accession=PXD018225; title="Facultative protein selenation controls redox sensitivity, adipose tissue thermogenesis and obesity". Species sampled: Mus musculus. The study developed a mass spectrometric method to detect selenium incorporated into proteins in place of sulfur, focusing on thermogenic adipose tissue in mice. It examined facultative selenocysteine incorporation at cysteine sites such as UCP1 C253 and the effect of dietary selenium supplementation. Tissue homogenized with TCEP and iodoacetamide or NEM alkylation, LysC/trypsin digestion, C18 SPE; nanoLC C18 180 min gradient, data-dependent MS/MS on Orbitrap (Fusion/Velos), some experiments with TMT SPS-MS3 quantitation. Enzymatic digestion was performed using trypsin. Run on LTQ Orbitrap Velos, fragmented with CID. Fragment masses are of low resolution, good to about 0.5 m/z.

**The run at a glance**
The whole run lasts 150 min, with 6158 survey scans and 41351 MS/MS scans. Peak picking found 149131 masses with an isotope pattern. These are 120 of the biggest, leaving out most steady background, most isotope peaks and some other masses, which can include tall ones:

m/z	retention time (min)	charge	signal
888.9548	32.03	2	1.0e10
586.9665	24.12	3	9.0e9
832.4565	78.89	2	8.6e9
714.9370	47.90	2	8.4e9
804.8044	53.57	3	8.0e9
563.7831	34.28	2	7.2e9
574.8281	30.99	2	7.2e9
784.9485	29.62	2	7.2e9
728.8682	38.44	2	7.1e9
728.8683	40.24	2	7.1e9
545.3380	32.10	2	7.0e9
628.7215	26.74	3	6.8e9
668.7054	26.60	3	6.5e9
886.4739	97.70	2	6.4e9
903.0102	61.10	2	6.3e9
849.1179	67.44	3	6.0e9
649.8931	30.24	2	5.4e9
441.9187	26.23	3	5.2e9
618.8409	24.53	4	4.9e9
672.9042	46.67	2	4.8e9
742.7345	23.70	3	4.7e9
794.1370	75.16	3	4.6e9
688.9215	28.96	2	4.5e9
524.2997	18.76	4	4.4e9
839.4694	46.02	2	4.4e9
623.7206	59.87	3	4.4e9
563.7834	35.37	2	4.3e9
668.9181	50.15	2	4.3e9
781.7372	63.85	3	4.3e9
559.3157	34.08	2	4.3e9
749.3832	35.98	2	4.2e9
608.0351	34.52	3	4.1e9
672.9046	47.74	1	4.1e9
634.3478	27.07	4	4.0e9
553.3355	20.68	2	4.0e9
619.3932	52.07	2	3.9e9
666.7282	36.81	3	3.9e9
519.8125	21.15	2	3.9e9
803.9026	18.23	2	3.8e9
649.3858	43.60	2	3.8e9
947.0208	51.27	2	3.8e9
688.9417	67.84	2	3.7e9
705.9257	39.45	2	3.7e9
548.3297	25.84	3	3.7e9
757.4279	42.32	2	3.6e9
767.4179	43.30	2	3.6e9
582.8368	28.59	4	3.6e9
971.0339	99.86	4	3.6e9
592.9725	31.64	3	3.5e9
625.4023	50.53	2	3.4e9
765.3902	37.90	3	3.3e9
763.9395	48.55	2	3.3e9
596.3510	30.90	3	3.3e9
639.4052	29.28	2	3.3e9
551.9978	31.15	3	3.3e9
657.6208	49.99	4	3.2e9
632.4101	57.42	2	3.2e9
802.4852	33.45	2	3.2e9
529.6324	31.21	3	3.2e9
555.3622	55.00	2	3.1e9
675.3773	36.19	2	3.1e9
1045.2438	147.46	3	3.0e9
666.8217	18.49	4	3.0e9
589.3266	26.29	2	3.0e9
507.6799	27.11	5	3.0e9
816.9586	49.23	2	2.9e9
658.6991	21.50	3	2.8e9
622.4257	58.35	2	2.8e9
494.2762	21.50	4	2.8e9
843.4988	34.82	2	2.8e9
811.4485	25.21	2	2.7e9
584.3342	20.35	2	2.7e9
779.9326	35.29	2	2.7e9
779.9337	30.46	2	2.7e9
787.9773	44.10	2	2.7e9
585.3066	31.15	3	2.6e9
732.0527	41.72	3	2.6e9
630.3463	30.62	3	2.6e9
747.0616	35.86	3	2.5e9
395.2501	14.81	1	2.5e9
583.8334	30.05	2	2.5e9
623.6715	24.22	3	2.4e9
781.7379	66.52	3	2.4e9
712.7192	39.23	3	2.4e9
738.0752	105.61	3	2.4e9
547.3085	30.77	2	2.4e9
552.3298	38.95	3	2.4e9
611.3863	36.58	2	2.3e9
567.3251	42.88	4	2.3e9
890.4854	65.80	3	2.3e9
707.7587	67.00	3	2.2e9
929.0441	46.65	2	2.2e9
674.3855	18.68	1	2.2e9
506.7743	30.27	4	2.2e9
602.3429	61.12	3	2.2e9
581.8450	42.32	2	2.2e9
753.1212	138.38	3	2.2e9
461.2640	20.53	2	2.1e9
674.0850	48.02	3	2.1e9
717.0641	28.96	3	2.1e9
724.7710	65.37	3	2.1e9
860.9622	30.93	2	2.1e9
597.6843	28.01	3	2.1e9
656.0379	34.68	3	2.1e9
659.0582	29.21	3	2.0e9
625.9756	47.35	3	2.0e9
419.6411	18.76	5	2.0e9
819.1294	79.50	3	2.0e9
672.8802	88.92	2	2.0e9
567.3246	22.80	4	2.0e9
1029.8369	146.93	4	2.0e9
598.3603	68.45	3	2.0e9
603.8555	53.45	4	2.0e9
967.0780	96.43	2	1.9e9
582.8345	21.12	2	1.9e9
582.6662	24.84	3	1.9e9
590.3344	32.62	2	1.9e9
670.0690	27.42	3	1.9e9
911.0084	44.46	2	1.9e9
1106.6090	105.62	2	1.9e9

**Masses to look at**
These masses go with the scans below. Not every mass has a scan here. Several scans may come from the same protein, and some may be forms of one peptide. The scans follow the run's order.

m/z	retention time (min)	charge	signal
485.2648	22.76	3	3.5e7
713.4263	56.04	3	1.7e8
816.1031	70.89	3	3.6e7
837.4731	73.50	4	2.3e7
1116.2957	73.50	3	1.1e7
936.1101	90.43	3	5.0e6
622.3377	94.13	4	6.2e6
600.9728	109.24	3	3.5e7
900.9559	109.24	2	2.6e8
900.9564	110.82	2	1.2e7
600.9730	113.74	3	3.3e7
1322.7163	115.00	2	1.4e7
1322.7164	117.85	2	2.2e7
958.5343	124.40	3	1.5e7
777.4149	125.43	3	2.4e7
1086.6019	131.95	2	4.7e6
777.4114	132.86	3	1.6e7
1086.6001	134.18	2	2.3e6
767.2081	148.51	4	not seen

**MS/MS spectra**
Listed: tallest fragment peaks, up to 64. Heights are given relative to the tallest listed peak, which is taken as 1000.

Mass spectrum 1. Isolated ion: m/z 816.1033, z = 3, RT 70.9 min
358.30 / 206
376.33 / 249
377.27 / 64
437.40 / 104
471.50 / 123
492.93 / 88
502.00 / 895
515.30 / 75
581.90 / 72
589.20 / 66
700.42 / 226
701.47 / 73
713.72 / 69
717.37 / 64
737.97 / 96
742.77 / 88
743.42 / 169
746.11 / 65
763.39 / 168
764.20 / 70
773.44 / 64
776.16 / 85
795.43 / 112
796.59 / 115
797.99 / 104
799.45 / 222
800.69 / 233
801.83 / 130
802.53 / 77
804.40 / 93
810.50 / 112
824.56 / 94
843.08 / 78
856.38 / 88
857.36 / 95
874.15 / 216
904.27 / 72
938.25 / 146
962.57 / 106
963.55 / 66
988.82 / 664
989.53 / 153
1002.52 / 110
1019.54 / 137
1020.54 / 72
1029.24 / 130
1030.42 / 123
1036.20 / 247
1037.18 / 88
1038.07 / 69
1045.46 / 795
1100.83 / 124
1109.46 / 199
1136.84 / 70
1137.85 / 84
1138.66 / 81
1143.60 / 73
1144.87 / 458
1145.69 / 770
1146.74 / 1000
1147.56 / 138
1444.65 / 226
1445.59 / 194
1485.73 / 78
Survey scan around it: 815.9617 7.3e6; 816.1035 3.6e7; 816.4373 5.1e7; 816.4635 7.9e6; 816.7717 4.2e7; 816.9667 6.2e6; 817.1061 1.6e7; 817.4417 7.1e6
Putative peptide: (tmt)-QITQVYGFYDEC(nem)LRK(tmt)
Match confidence: 0.99
Lower-ranked matches: -
Protein: Serine/threonine-protein phosphatase 2A catalytic subunit alpha isoform (Ppp2ca, P63330) (or a close relative)
Assigned peaks: b1 or y1-H2O = 358.30, y1 = 376.33, y1 13C = 377.27, y4(2+) = 437.40, y5(2+) = 502.00, y2-NH3 = 515.30, b4 = 700.42, b4 13C = 701.47, y9(2+) = 742.77, b5 = 799.45, y10(2+) = 824.56, y4-NH3 = 856.38, y11(2+) = 874.15, y12(2+) = 938.25, b6 = 962.57, b6 13C = 963.55, y13(2+) = 988.82, y5 = 1002.52, b7 = 1019.54, b7 13C = 1020.54, b14(2+) or y14-H2O(2+) = 1036.20, y14(2+) = 1045.46, b10 = 1444.65, b10 13C = 1445.59

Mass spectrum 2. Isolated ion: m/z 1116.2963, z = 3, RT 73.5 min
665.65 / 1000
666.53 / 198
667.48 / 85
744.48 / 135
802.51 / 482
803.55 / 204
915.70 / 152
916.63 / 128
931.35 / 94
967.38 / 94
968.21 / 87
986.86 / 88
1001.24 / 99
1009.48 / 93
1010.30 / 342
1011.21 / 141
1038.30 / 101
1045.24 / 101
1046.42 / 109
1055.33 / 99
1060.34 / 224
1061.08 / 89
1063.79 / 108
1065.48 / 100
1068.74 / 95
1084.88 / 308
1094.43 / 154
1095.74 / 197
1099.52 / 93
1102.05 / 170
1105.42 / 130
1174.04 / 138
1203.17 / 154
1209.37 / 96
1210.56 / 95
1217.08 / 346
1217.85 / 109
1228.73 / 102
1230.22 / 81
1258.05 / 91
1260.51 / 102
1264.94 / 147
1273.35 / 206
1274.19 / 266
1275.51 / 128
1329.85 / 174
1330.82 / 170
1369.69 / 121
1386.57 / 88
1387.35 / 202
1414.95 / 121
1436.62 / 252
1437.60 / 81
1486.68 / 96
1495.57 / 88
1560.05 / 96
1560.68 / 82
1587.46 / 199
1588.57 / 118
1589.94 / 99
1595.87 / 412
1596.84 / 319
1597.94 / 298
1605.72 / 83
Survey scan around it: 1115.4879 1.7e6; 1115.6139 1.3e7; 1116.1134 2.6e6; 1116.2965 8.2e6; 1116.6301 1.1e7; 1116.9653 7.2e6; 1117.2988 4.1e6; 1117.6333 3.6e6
Putative peptide: (tmt)-RSALQSINEWASQTTDGK(tmt)LPEVTK(tmt)
Match confidence: 0.90
Lower-ranked matches: -
Protein: Serpin H1 (Serpinh1, P19324)
Assigned peaks: y8(2+) = 665.65, y5 = 802.51, y5 13C = 803.55, y6 = 915.70, y14(2+) = 967.38, b16(2+) = 1009.48, b17(2+) = 1038.30, y15(2+) = 1060.34, b8 = 1099.52, b18(2+) = 1217.08, b9 = 1228.73, y8 = 1329.85, y8 13C = 1330.82, b21(2+) = 1386.57, b10 = 1414.95, b23(2+) = 1486.68

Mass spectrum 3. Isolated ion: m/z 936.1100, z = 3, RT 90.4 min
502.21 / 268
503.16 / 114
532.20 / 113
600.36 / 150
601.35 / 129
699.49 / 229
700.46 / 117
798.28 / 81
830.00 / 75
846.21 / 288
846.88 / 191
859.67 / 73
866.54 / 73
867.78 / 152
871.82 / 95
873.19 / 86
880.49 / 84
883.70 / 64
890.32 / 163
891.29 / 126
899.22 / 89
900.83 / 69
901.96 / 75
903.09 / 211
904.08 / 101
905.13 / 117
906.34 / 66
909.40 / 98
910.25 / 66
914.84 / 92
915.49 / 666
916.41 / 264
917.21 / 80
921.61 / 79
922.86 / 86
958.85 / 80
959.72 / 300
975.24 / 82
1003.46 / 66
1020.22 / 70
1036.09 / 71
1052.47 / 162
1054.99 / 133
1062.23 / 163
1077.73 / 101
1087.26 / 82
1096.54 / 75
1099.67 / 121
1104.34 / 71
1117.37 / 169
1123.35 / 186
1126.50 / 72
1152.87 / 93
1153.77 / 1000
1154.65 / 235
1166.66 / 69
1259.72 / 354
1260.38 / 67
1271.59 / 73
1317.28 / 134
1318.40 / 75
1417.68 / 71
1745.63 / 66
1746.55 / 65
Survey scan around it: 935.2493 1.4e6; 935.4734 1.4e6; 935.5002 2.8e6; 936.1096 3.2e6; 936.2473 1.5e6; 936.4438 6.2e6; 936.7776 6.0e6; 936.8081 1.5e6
Putative peptide: (tmt)-LQEVPHEGPMC(nem)DLLWSDPDDR
Match confidence: 0.90
Lower-ranked matches: -
Protein: Serine/threonine-protein phosphatase 2A catalytic subunit alpha isoform (Ppp2ca, P63330) (or a close relative)
Assigned peaks: y4 = 502.21, y4 13C = 503.16, b3 = 600.36, b4 = 699.49, b4 13C = 700.46, b12(2+) = 846.21, y14(2+) = 873.19, y7 = 890.32, b6-H2O = 915.49, b6-H2O 13C = 916.41, b14(2+) = 958.85, y8 = 1003.46, b15(2+) = 1052.47, b17(2+) = 1152.87

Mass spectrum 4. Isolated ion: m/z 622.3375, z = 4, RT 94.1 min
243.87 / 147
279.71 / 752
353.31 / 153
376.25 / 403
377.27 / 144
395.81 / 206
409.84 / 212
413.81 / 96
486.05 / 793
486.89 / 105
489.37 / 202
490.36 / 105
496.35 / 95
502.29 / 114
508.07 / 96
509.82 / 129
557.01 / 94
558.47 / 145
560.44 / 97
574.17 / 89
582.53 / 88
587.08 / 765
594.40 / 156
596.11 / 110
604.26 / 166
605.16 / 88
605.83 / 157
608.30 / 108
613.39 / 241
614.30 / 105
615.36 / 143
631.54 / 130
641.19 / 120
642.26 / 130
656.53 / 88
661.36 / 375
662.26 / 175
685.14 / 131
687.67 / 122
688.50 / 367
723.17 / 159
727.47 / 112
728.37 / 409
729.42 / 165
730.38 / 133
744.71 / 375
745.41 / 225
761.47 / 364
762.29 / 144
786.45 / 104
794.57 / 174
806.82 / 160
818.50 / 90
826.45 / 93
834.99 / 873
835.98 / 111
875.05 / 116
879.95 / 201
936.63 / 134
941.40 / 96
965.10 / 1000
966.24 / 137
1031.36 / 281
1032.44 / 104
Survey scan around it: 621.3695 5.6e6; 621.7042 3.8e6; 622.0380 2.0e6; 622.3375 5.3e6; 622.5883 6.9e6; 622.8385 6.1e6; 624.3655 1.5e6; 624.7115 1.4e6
Putative peptide: (tmt)-RGDFIPGLRVDGMDILC(nem)VR
Match confidence: 0.99
Lower-ranked matches: -
Protein: Pyruvate dehydrogenase E1 component subunit alpha, somatic form, mitochondrial (Pdha1, P35486)
Assigned peaks: b3(2+) = 279.71, b4(2+) = 353.31, b5(2+) = 409.84, b11(3+) = 486.05, y3 = 502.29, b3 = 558.47, b14(3+) = 587.08, y4 = 615.36, y5 = 728.37, y5 13C = 729.42, y13(2+) = 786.45, b5 = 818.50, y14(2+) = 834.99, b14(2+) = 879.95, b15(2+) = 936.63, y16(2+) = 965.10, y8 = 1031.36, y8 13C = 1032.44

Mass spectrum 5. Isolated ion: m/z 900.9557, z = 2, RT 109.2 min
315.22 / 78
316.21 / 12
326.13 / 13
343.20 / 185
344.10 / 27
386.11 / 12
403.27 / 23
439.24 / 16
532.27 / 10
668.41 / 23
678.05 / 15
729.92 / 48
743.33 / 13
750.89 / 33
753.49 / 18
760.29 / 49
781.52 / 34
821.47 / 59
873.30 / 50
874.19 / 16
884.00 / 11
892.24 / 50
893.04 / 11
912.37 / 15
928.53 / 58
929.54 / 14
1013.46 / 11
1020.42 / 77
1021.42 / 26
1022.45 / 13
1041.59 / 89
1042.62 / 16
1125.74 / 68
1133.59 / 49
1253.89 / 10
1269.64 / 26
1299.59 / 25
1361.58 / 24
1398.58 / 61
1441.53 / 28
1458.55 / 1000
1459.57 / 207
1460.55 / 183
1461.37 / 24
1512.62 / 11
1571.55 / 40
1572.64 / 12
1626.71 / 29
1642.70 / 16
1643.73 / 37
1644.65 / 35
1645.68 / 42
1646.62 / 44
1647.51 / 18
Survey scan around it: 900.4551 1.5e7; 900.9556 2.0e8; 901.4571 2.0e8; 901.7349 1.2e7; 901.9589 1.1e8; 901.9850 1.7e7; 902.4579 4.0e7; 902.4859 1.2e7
Putative peptide: (tmt)-LPC(nem)IFIC(nem)ENNR
Match confidence: 0.99
Lower-ranked matches: -
Protein: Pyruvate dehydrogenase E1 component subunit alpha, somatic form, mitochondrial (Pdha1, P35486)
Assigned peaks: a1 = 315.22, b1 = 343.20, y3 = 403.27, y4 = 532.27, b3 = 668.41, y10(2+) = 729.92, y5 = 760.29, b4 = 781.52, y6 = 873.30, y6 13C = 874.19, b5 = 928.53, b5 13C = 929.54, y7 = 1020.42, y7 13C = 1021.42, b6 = 1041.59, b6 13C = 1042.62, y8 = 1133.59, b7 = 1269.64, y9 = 1361.58, b8 = 1398.58, y10-NH3 = 1441.53, y10 = 1458.55, y10 13C = 1459.57, b10 = 1626.71

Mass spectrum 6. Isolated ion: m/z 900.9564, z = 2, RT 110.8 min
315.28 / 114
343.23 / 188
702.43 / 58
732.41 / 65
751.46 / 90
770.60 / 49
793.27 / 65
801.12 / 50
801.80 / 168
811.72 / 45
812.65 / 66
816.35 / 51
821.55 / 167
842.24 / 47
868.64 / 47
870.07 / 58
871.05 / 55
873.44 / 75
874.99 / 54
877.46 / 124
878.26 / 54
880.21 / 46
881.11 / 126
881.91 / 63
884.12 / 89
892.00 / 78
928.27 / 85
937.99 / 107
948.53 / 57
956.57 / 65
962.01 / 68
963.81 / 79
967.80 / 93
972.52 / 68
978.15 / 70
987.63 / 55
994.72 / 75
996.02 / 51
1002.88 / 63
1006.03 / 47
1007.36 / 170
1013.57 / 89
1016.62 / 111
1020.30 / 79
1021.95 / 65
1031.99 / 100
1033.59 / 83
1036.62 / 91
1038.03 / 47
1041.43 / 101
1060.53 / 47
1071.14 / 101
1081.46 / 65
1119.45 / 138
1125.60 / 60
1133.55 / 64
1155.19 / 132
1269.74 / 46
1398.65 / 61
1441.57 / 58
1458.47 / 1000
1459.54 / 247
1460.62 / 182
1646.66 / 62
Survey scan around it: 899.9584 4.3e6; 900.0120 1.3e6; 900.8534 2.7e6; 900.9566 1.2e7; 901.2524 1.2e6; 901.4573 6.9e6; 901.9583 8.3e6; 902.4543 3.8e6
Same precursor as scan 5, but 2 min later. Shared peaks include that scan's b1, b5, b6, b8, y6, y7, y8 and y10.
Putative peptide: (tmt)-LPC(nem)IFIC(nem)ENNR
Match confidence: 0.99
Lower-ranked matches: -
Protein: Pyruvate dehydrogenase E1 component subunit alpha, somatic form, mitochondrial (Pdha1, P35486)
Assigned peaks: a1 = 315.28, b1 = 343.23, y6 = 873.44, precursor-H2O(2+) = 892.00, b5 = 928.27, y7 = 1020.30, b6 = 1041.43, y8 = 1133.55, b8 = 1398.65, y10-NH3 = 1441.57, y10 = 1458.47, y10 13C = 1459.54

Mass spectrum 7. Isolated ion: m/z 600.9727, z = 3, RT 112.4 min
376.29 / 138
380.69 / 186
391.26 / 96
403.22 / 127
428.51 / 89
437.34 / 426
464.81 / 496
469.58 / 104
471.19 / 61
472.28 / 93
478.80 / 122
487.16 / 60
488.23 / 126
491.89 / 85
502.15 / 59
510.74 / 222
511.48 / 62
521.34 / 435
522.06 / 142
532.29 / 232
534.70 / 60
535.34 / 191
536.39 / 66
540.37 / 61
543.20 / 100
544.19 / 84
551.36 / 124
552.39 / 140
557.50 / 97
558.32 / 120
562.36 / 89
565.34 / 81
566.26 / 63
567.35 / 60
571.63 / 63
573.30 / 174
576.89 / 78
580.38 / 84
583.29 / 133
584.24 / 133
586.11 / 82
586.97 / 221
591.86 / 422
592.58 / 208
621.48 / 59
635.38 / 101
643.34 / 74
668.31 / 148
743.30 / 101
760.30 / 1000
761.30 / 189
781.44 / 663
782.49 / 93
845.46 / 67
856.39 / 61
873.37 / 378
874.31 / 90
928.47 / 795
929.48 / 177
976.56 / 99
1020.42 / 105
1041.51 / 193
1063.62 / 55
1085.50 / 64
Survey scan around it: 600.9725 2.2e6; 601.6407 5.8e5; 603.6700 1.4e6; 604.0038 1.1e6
Same neutral mass as scan 5, at another charge, but 3 min later. The peaks in common include scan 5's b4, b5, b6, y3, y4, y5, y6 and y7.
Putative peptide: (tmt)-LPC(nem)IFIC(nem)ENNR
Match confidence: 0.99
Lower-ranked matches: -
Protein: Pyruvate dehydrogenase E1 component subunit alpha, somatic form, mitochondrial (Pdha1, P35486)
Assigned peaks: y5(2+) = 380.69, y3 = 403.22, y6(2+) = 437.34, b5(2+) = 464.81, y7(2+) = 510.74, b6(2+) = 521.34, y4 = 532.29, b7(2+) = 635.38, b3 = 668.31, y5-NH3 = 743.30, y5 = 760.30, y5 13C = 761.30, b4 = 781.44, b4 13C = 782.49, y6-NH3 = 856.39, y6 = 873.37, y6 13C = 874.31, b5 = 928.47, b5 13C = 929.48, y7 = 1020.42, b6 = 1041.51

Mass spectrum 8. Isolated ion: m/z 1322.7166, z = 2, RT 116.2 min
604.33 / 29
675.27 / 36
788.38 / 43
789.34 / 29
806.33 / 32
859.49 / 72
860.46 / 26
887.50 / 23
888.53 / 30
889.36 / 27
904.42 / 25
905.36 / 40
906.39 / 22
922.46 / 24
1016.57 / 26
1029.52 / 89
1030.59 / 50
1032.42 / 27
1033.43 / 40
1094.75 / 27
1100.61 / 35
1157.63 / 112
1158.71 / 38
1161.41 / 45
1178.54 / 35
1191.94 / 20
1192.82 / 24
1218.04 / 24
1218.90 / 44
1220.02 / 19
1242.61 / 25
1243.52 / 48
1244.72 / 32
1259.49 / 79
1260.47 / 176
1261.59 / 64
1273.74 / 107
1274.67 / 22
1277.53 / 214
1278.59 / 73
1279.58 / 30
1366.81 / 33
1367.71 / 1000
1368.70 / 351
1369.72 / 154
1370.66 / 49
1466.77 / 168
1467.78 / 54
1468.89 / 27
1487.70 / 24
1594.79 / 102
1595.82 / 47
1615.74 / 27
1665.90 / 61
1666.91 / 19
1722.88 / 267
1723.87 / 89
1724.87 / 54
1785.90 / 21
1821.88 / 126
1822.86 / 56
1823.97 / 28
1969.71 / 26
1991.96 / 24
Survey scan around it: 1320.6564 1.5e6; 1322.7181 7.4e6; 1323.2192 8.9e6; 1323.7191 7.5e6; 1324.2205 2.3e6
Putative peptide: NFYGGNGIVGAQVPLGAGIALAC(nem)K(tmt)
Match confidence: 0.99
Lower-ranked matches: -
Protein: Pyruvate dehydrogenase E1 component subunit alpha, somatic form, mitochondrial (Pdha1, P35486)
Assigned peaks: y2 = 604.33, y3 = 675.27, y4 = 788.38, b8-NH3 = 806.33, y5 = 859.49, y5 13C = 860.46, b9-H2O = 904.42, b9-NH3 = 905.36, b9-NH3 13C = 906.39, b9 = 922.46, y7 = 1029.52, y7 13C = 1030.59, b11-H2O = 1032.42, b11-NH3 = 1033.43, y8 = 1100.61, y9 = 1157.63, y9 13C = 1158.71, b12-NH3 = 1161.41, b12 = 1178.54, b13-H2O = 1259.49, b13-NH3 = 1260.47, b13-NH3 13C = 1261.59, b13 = 1277.53, b13 13C = 1278.59, y11 = 1367.71, y11 13C = 1368.70, y12 = 1466.77, y12 13C = 1467.78, b15 = 1487.70, y13 = 1594.79, y13 13C = 1595.82, b17 = 1615.74, y14 = 1665.90, y14 13C = 1666.91, y15 = 1722.88, y15 13C = 1723.87, b19 = 1785.90, y16 = 1821.88, y16 13C = 1822.86

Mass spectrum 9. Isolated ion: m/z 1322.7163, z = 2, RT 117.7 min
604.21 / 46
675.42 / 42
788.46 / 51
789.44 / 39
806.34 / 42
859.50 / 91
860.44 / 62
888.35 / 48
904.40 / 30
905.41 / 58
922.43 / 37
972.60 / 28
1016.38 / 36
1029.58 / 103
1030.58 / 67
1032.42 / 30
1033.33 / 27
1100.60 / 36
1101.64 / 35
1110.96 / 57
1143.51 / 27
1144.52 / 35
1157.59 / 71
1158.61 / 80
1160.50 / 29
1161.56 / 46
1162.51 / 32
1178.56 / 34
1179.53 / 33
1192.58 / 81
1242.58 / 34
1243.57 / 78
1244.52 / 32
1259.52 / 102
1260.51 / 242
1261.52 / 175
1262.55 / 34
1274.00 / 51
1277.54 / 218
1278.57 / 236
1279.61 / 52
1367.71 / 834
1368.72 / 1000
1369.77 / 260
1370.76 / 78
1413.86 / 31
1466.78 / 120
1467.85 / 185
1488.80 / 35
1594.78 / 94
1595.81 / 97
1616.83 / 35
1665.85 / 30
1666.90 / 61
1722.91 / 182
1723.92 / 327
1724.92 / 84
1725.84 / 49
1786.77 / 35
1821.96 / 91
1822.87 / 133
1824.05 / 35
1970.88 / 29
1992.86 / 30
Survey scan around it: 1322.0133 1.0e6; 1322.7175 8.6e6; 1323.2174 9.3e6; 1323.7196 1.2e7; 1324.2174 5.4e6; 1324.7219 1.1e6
The same precursor as scan 8, but 2 min later. Shared peaks include that scan's y8, y9, y11, y12, y13, y14, y15 and y16.
Putative peptide: NFYGGNGIVGAQVPLGAGIALAC(nem)K(tmt)
Match confidence: 0.99
Lower-ranked matches: -
Protein: Pyruvate dehydrogenase E1 component subunit alpha, somatic form, mitochondrial (Pdha1, P35486)
Assigned peaks: y2 = 604.21, y3 = 675.42, y4 = 788.46, b8-NH3 = 806.34, y5 = 859.50, y5 13C = 860.44, b9-H2O = 904.40, b9-NH3 = 905.41, b9 = 922.43, y6 = 972.60, y7 = 1029.58, y7 13C = 1030.58, b11-H2O = 1032.42, y8 = 1100.60, y9 = 1157.59, b12-H2O = 1160.50, b12-NH3 = 1161.56, b12-NH3 13C = 1162.51, b12 = 1178.56, y22(2+) = 1192.58, b13-H2O = 1259.52, b13-NH3 = 1260.51, b13-NH3 13C = 1261.52, b13 = 1277.54, y11 = 1367.71, y12 = 1466.78, y13 = 1594.78, y13 13C = 1595.81, y14 = 1665.85, y15 = 1722.91, y16 = 1821.96

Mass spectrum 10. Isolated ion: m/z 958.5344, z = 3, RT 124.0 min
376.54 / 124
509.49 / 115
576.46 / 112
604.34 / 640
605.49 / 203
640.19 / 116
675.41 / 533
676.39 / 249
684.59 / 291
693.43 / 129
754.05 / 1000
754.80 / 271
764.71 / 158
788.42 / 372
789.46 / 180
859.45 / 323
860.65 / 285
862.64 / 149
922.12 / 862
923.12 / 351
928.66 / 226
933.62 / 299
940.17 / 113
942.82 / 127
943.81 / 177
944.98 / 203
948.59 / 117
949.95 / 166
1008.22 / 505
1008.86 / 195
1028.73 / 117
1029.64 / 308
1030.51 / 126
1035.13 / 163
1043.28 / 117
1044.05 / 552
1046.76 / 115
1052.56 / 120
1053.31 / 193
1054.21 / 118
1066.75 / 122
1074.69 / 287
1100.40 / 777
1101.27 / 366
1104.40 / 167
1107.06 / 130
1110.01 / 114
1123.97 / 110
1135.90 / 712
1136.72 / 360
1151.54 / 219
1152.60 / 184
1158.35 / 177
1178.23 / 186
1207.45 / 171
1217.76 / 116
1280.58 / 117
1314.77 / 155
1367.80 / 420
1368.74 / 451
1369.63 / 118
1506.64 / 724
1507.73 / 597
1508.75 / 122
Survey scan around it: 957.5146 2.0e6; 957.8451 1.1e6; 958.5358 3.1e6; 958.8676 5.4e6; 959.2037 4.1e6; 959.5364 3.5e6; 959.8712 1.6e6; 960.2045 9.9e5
Against scan 8, the neutral mass is about 229.16 Da heavier. The peaks in common include scan 8's y2, y3, y4, y5, y7 and y11. Shifted by that mass: that scan's b9 to 1151.54, b13 to 1506.64.
Putative peptide: (tmt)-NFYGGNGIVGAQVPLGAGIALAC(nem)K(tmt)
Match confidence: 0.90
Lower-ranked matches: -
Protein: Pyruvate dehydrogenase E1 component subunit alpha, somatic form, mitochondrial (Pdha1, P35486)
Assigned peaks: b9(2+) = 576.46, y2 = 604.34, y2 13C = 605.49, y3 = 675.41, y3 13C = 676.39, y11(2+) = 684.59, b4-H2O = 693.43, b13(2+) = 754.05, y4 = 788.42, y4 13C = 789.46, y5 = 859.45, b19(2+) = 1008.22, y7 = 1029.64, y7 13C = 1030.51, b20(2+) = 1044.05, b8 = 1052.56, b21(2+) = 1100.40, b22(2+) = 1135.90, b9 = 1151.54, b9 13C = 1152.60, y11 = 1367.80, y11 13C = 1368.74, b13 = 1506.64, b13 13C = 1507.73

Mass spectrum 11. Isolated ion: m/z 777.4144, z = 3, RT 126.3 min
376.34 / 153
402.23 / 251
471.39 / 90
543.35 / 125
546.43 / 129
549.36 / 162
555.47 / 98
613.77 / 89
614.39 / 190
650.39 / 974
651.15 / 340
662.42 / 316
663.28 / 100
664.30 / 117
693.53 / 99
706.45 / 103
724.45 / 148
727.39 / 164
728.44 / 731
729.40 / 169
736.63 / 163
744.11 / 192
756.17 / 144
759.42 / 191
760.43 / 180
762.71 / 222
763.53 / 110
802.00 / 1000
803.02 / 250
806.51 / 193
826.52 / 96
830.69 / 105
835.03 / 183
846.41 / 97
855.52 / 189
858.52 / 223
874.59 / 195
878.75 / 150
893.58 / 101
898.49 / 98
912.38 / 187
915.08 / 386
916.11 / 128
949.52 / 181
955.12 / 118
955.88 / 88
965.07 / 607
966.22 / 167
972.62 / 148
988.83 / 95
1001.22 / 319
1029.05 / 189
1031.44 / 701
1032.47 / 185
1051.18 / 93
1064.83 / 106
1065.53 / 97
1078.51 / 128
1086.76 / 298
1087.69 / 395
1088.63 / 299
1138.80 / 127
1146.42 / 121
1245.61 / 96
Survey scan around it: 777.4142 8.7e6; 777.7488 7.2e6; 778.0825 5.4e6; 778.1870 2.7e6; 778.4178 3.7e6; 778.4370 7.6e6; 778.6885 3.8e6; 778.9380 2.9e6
Compared with scan 4, the neutral mass is about 156.10 Da lighter. The peaks in common include scan 4's y5, y8, y14(2+) and y16(2+). Moved by the same mass, divided by the ion's charge: that scan's b3 to 402.23 (b2 here), b5 to 662.42 (b4 here), b14(2+) to 802.00 (b13(2+) here), b15(2+) to 858.52 (b14(2+) here).
Putative peptide: (tmt)-GDFIPGLRVDGMDILC(nem)VR
Match confidence: 0.99
Lower-ranked matches: -
Protein: Pyruvate dehydrogenase E1 component subunit alpha, somatic form, mitochondrial (Pdha1, P35486)
Assigned peaks: b2 = 402.23, b8(2+) = 543.35, b3 = 549.36, b10(2+) = 650.39, b4 = 662.42, b4 13C = 663.28, y5 = 728.44, y5 13C = 729.40, b5 = 759.42, b13(2+) = 802.00, y14(2+) = 835.03, b14(2+) = 858.52, b15(2+) = 915.08, y16(2+) = 965.07, b16(2+) = 1029.05, y8 = 1031.44, y8 13C = 1032.47, b17(2+) = 1078.51, y10 = 1245.61

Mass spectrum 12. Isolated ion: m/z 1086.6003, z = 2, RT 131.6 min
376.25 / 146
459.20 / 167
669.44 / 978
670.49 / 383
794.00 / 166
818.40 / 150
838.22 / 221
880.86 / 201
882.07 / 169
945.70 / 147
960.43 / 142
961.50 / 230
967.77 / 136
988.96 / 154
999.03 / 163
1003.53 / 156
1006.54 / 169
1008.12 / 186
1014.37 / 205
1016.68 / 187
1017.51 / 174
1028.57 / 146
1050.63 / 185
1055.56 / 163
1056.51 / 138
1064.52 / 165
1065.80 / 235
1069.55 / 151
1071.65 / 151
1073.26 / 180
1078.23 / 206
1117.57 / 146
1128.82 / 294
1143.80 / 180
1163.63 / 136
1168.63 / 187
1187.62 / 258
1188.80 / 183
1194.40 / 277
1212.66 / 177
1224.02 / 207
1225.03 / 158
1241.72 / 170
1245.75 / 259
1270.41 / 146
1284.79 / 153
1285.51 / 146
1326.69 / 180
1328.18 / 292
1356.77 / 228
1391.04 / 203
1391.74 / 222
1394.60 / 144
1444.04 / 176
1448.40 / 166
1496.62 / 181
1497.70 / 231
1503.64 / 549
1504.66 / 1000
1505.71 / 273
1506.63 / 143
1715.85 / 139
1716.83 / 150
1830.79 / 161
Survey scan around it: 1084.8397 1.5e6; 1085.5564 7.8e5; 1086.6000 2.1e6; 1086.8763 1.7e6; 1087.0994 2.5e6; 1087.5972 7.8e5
Putative peptide: (tmt)-IDMC(nem)PANILQETLK(tmt)
Match confidence: 0.60
Lower-ranked matches: -
Protein: GTP-binding protein 1 (Gtpbp1, O08582), if the peptide is right
Assigned peaks: y1 = 376.25, y10-H2O(2+) = 669.44, y6 = 960.43, y8 = 1187.62, y8 13C = 1188.80, b8 = 1212.66, y9-NH3 = 1241.72

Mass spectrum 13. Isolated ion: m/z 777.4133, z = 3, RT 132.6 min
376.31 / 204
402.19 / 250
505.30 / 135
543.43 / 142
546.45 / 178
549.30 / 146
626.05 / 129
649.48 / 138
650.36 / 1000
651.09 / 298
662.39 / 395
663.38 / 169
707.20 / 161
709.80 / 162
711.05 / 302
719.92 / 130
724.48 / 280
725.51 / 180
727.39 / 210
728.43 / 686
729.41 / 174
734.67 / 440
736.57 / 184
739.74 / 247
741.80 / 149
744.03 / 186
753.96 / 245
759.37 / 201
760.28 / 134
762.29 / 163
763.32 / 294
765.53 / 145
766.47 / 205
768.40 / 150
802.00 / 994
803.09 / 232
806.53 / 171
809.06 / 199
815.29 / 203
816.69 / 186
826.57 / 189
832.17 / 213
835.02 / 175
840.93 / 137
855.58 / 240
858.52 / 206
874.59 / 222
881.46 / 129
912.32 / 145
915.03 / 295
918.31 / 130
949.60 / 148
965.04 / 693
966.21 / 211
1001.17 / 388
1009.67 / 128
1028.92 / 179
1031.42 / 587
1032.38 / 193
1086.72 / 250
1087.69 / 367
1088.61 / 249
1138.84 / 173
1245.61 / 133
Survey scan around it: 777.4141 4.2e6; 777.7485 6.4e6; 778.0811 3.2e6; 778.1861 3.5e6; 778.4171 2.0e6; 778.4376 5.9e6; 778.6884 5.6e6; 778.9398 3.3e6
The same precursor as scan 11, but 6 min later. Shared peaks include scan 11's b14(2+), b15(2+), b16(2+), y5, y8, y10, y14(2+) and y16(2+).
Putative peptide: (tmt)-GDFIPGLRVDGMDILC(nem)VR
Match confidence: 0.99
Lower-ranked matches: -
Protein: Pyruvate dehydrogenase E1 component subunit alpha, somatic form, mitochondrial (Pdha1, P35486)
Assigned peaks: b2 = 402.19, b8(2+) = 543.43, b3 = 549.30, b10(2+) = 650.36, b4 = 662.39, b4 13C = 663.38, y5 = 728.43, y5 13C = 729.41, b5 = 759.37, b13(2+) = 802.00, y14(2+) = 835.02, b14(2+) = 858.52, b15(2+) = 915.03, y16(2+) = 965.04, b16(2+) = 1028.92, y8 = 1031.42, y8 13C = 1032.38, y10 = 1245.61

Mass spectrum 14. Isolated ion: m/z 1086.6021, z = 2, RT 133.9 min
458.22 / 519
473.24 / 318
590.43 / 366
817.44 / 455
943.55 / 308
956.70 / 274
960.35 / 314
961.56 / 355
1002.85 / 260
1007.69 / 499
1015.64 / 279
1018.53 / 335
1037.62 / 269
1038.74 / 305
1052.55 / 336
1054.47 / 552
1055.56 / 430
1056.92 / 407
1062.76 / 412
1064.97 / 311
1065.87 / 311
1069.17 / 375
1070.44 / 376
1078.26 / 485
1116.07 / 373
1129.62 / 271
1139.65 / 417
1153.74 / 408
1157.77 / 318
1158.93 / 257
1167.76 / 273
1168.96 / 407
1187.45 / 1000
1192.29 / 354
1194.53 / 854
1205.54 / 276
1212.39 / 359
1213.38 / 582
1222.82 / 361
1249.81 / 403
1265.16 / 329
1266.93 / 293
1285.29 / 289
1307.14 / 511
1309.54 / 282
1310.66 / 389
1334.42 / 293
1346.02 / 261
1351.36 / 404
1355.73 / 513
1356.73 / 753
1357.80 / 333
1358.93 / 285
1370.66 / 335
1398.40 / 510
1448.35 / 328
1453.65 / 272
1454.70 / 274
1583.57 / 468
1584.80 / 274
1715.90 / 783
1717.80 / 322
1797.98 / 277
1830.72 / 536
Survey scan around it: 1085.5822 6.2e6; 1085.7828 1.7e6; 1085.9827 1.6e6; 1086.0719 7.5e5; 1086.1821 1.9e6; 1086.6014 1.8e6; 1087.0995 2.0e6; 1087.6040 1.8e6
Putative peptide: (tmt)-IDMC(nem)PANILQETLK(tmt)
Match confidence: 0.99
Lower-ranked matches: -
Protein: GTP-binding protein 1 (Gtpbp1, O08582)
Assigned peaks: b2 = 458.22, y3 = 590.43, b4 = 817.44, y6 = 960.35, y8 = 1187.45, b8-H2O = 1194.53, b8 = 1212.39, y10 = 1355.73, b10 = 1453.65, b10 13C = 1454.70, y11 = 1583.57

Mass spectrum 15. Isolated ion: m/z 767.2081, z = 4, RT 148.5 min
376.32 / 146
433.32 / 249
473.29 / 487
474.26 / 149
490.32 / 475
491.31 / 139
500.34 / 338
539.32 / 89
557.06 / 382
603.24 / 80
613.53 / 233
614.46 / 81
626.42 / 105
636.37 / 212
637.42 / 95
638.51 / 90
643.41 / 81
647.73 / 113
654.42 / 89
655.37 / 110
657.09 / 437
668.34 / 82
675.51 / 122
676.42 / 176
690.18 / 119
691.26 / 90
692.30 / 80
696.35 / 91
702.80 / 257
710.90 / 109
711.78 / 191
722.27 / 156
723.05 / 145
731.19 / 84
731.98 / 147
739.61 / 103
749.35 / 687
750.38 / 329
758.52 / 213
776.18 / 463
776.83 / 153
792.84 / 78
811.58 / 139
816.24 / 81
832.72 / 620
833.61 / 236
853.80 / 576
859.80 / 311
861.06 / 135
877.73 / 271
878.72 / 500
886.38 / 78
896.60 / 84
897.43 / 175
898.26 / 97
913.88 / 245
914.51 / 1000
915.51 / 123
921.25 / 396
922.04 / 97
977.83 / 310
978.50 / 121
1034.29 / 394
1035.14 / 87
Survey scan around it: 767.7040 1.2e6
Putative peptide: (tmt)-DQAVENILLSPLVVAS(fo)SLGLVSLGGK(tmt)
Match confidence: 0.35
Lower-ranked matches: (tmt)-DQAVENILLSPLVVASS(fo)LGLVSLGGK(tmt) [0.35]; (tmt)-DQAVENILLSPLVVASSLGLVS(fo)LGGK(tmt) [0.15]
The fragments leave the site open.
Protein: Serpin H1 (Serpinh1, P19324)
Assigned peaks for the first candidate: y1 = 376.32, y2 = 433.32, b2 = 473.29, b2 13C = 474.26, y3 = 490.32, y3 13C = 491.31, y4 = 603.24, b4 = 643.41, b13(2+) = 811.58, b14(2+) = 861.06, y16(2+) = 877.73, b6 = 886.38, b15(2+) = 896.60, y17(2+) = 921.25, y18(2+) = 977.83, y19(2+) = 1034.29

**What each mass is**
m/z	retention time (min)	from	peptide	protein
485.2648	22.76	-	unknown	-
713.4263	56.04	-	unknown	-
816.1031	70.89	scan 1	(tmt)-QITQVYGFYDEC(nem)LRK(tmt)	Ppp2ca (or a close relative)
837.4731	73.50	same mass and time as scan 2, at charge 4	(tmt)-RSALQSINEWASQTTDGK(tmt)LPEVTK(tmt)	Serpinh1
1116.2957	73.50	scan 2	(tmt)-RSALQSINEWASQTTDGK(tmt)LPEVTK(tmt)	Serpinh1
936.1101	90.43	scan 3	(tmt)-LQEVPHEGPMC(nem)DLLWSDPDDR	Ppp2ca (or a close relative)
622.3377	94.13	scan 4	(tmt)-RGDFIPGLRVDGMDILC(nem)VR	Pdha1
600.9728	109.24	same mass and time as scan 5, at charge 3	(tmt)-LPC(nem)IFIC(nem)ENNR	Pdha1
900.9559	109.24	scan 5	(tmt)-LPC(nem)IFIC(nem)ENNR	Pdha1
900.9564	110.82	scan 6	(tmt)-LPC(nem)IFIC(nem)ENNR	Pdha1
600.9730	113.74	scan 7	(tmt)-LPC(nem)IFIC(nem)ENNR	Pdha1
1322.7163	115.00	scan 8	NFYGGNGIVGAQVPLGAGIALAC(nem)K(tmt)	Pdha1
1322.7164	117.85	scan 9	NFYGGNGIVGAQVPLGAGIALAC(nem)K(tmt)	Pdha1
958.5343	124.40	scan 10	(tmt)-NFYGGNGIVGAQVPLGAGIALAC(nem)K(tmt)	Pdha1
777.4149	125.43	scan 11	(tmt)-GDFIPGLRVDGMDILC(nem)VR	Pdha1
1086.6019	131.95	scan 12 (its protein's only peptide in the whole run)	(tmt)-IDMC(nem)PANILQETLK(tmt) (uncertain)	Gtpbp1, if the peptide is right (rests on one peptide)
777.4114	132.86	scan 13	(tmt)-GDFIPGLRVDGMDILC(nem)VR	Pdha1
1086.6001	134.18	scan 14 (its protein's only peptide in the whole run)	(tmt)-IDMC(nem)PANILQETLK(tmt)	Gtpbp1 (rests on one peptide)
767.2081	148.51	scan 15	(tmt)-DQAVENILLSPLVVAS(fo)SLGLVSLGGK(tmt) (site uncertain)	Serpinh1

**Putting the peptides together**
- Scans 1 and 3: 2 peptides of Serine/threonine-protein phosphatase 2A catalytic subunit alpha isoform (Ppp2ca, P63330). These scans cover residues 122-136 and 186-206 of its 309 residues. Each could also come from a close relative.
- Scans 2 and 15: 2 peptides of Serpin H1 (Serpinh1, P19324). These scans cover residues 60-85 and 166-189 of its 417 residues.
- Scans 4, 5, 6, 7, 8, 9, 10, 11 and 13: 4 peptides of Pyruvate dehydrogenase E1 component subunit alpha, somatic form, mitochondrial (Pdha1, P35486). These scans cover residues 159-182, 216-226 and 245-263 of its 390 residues.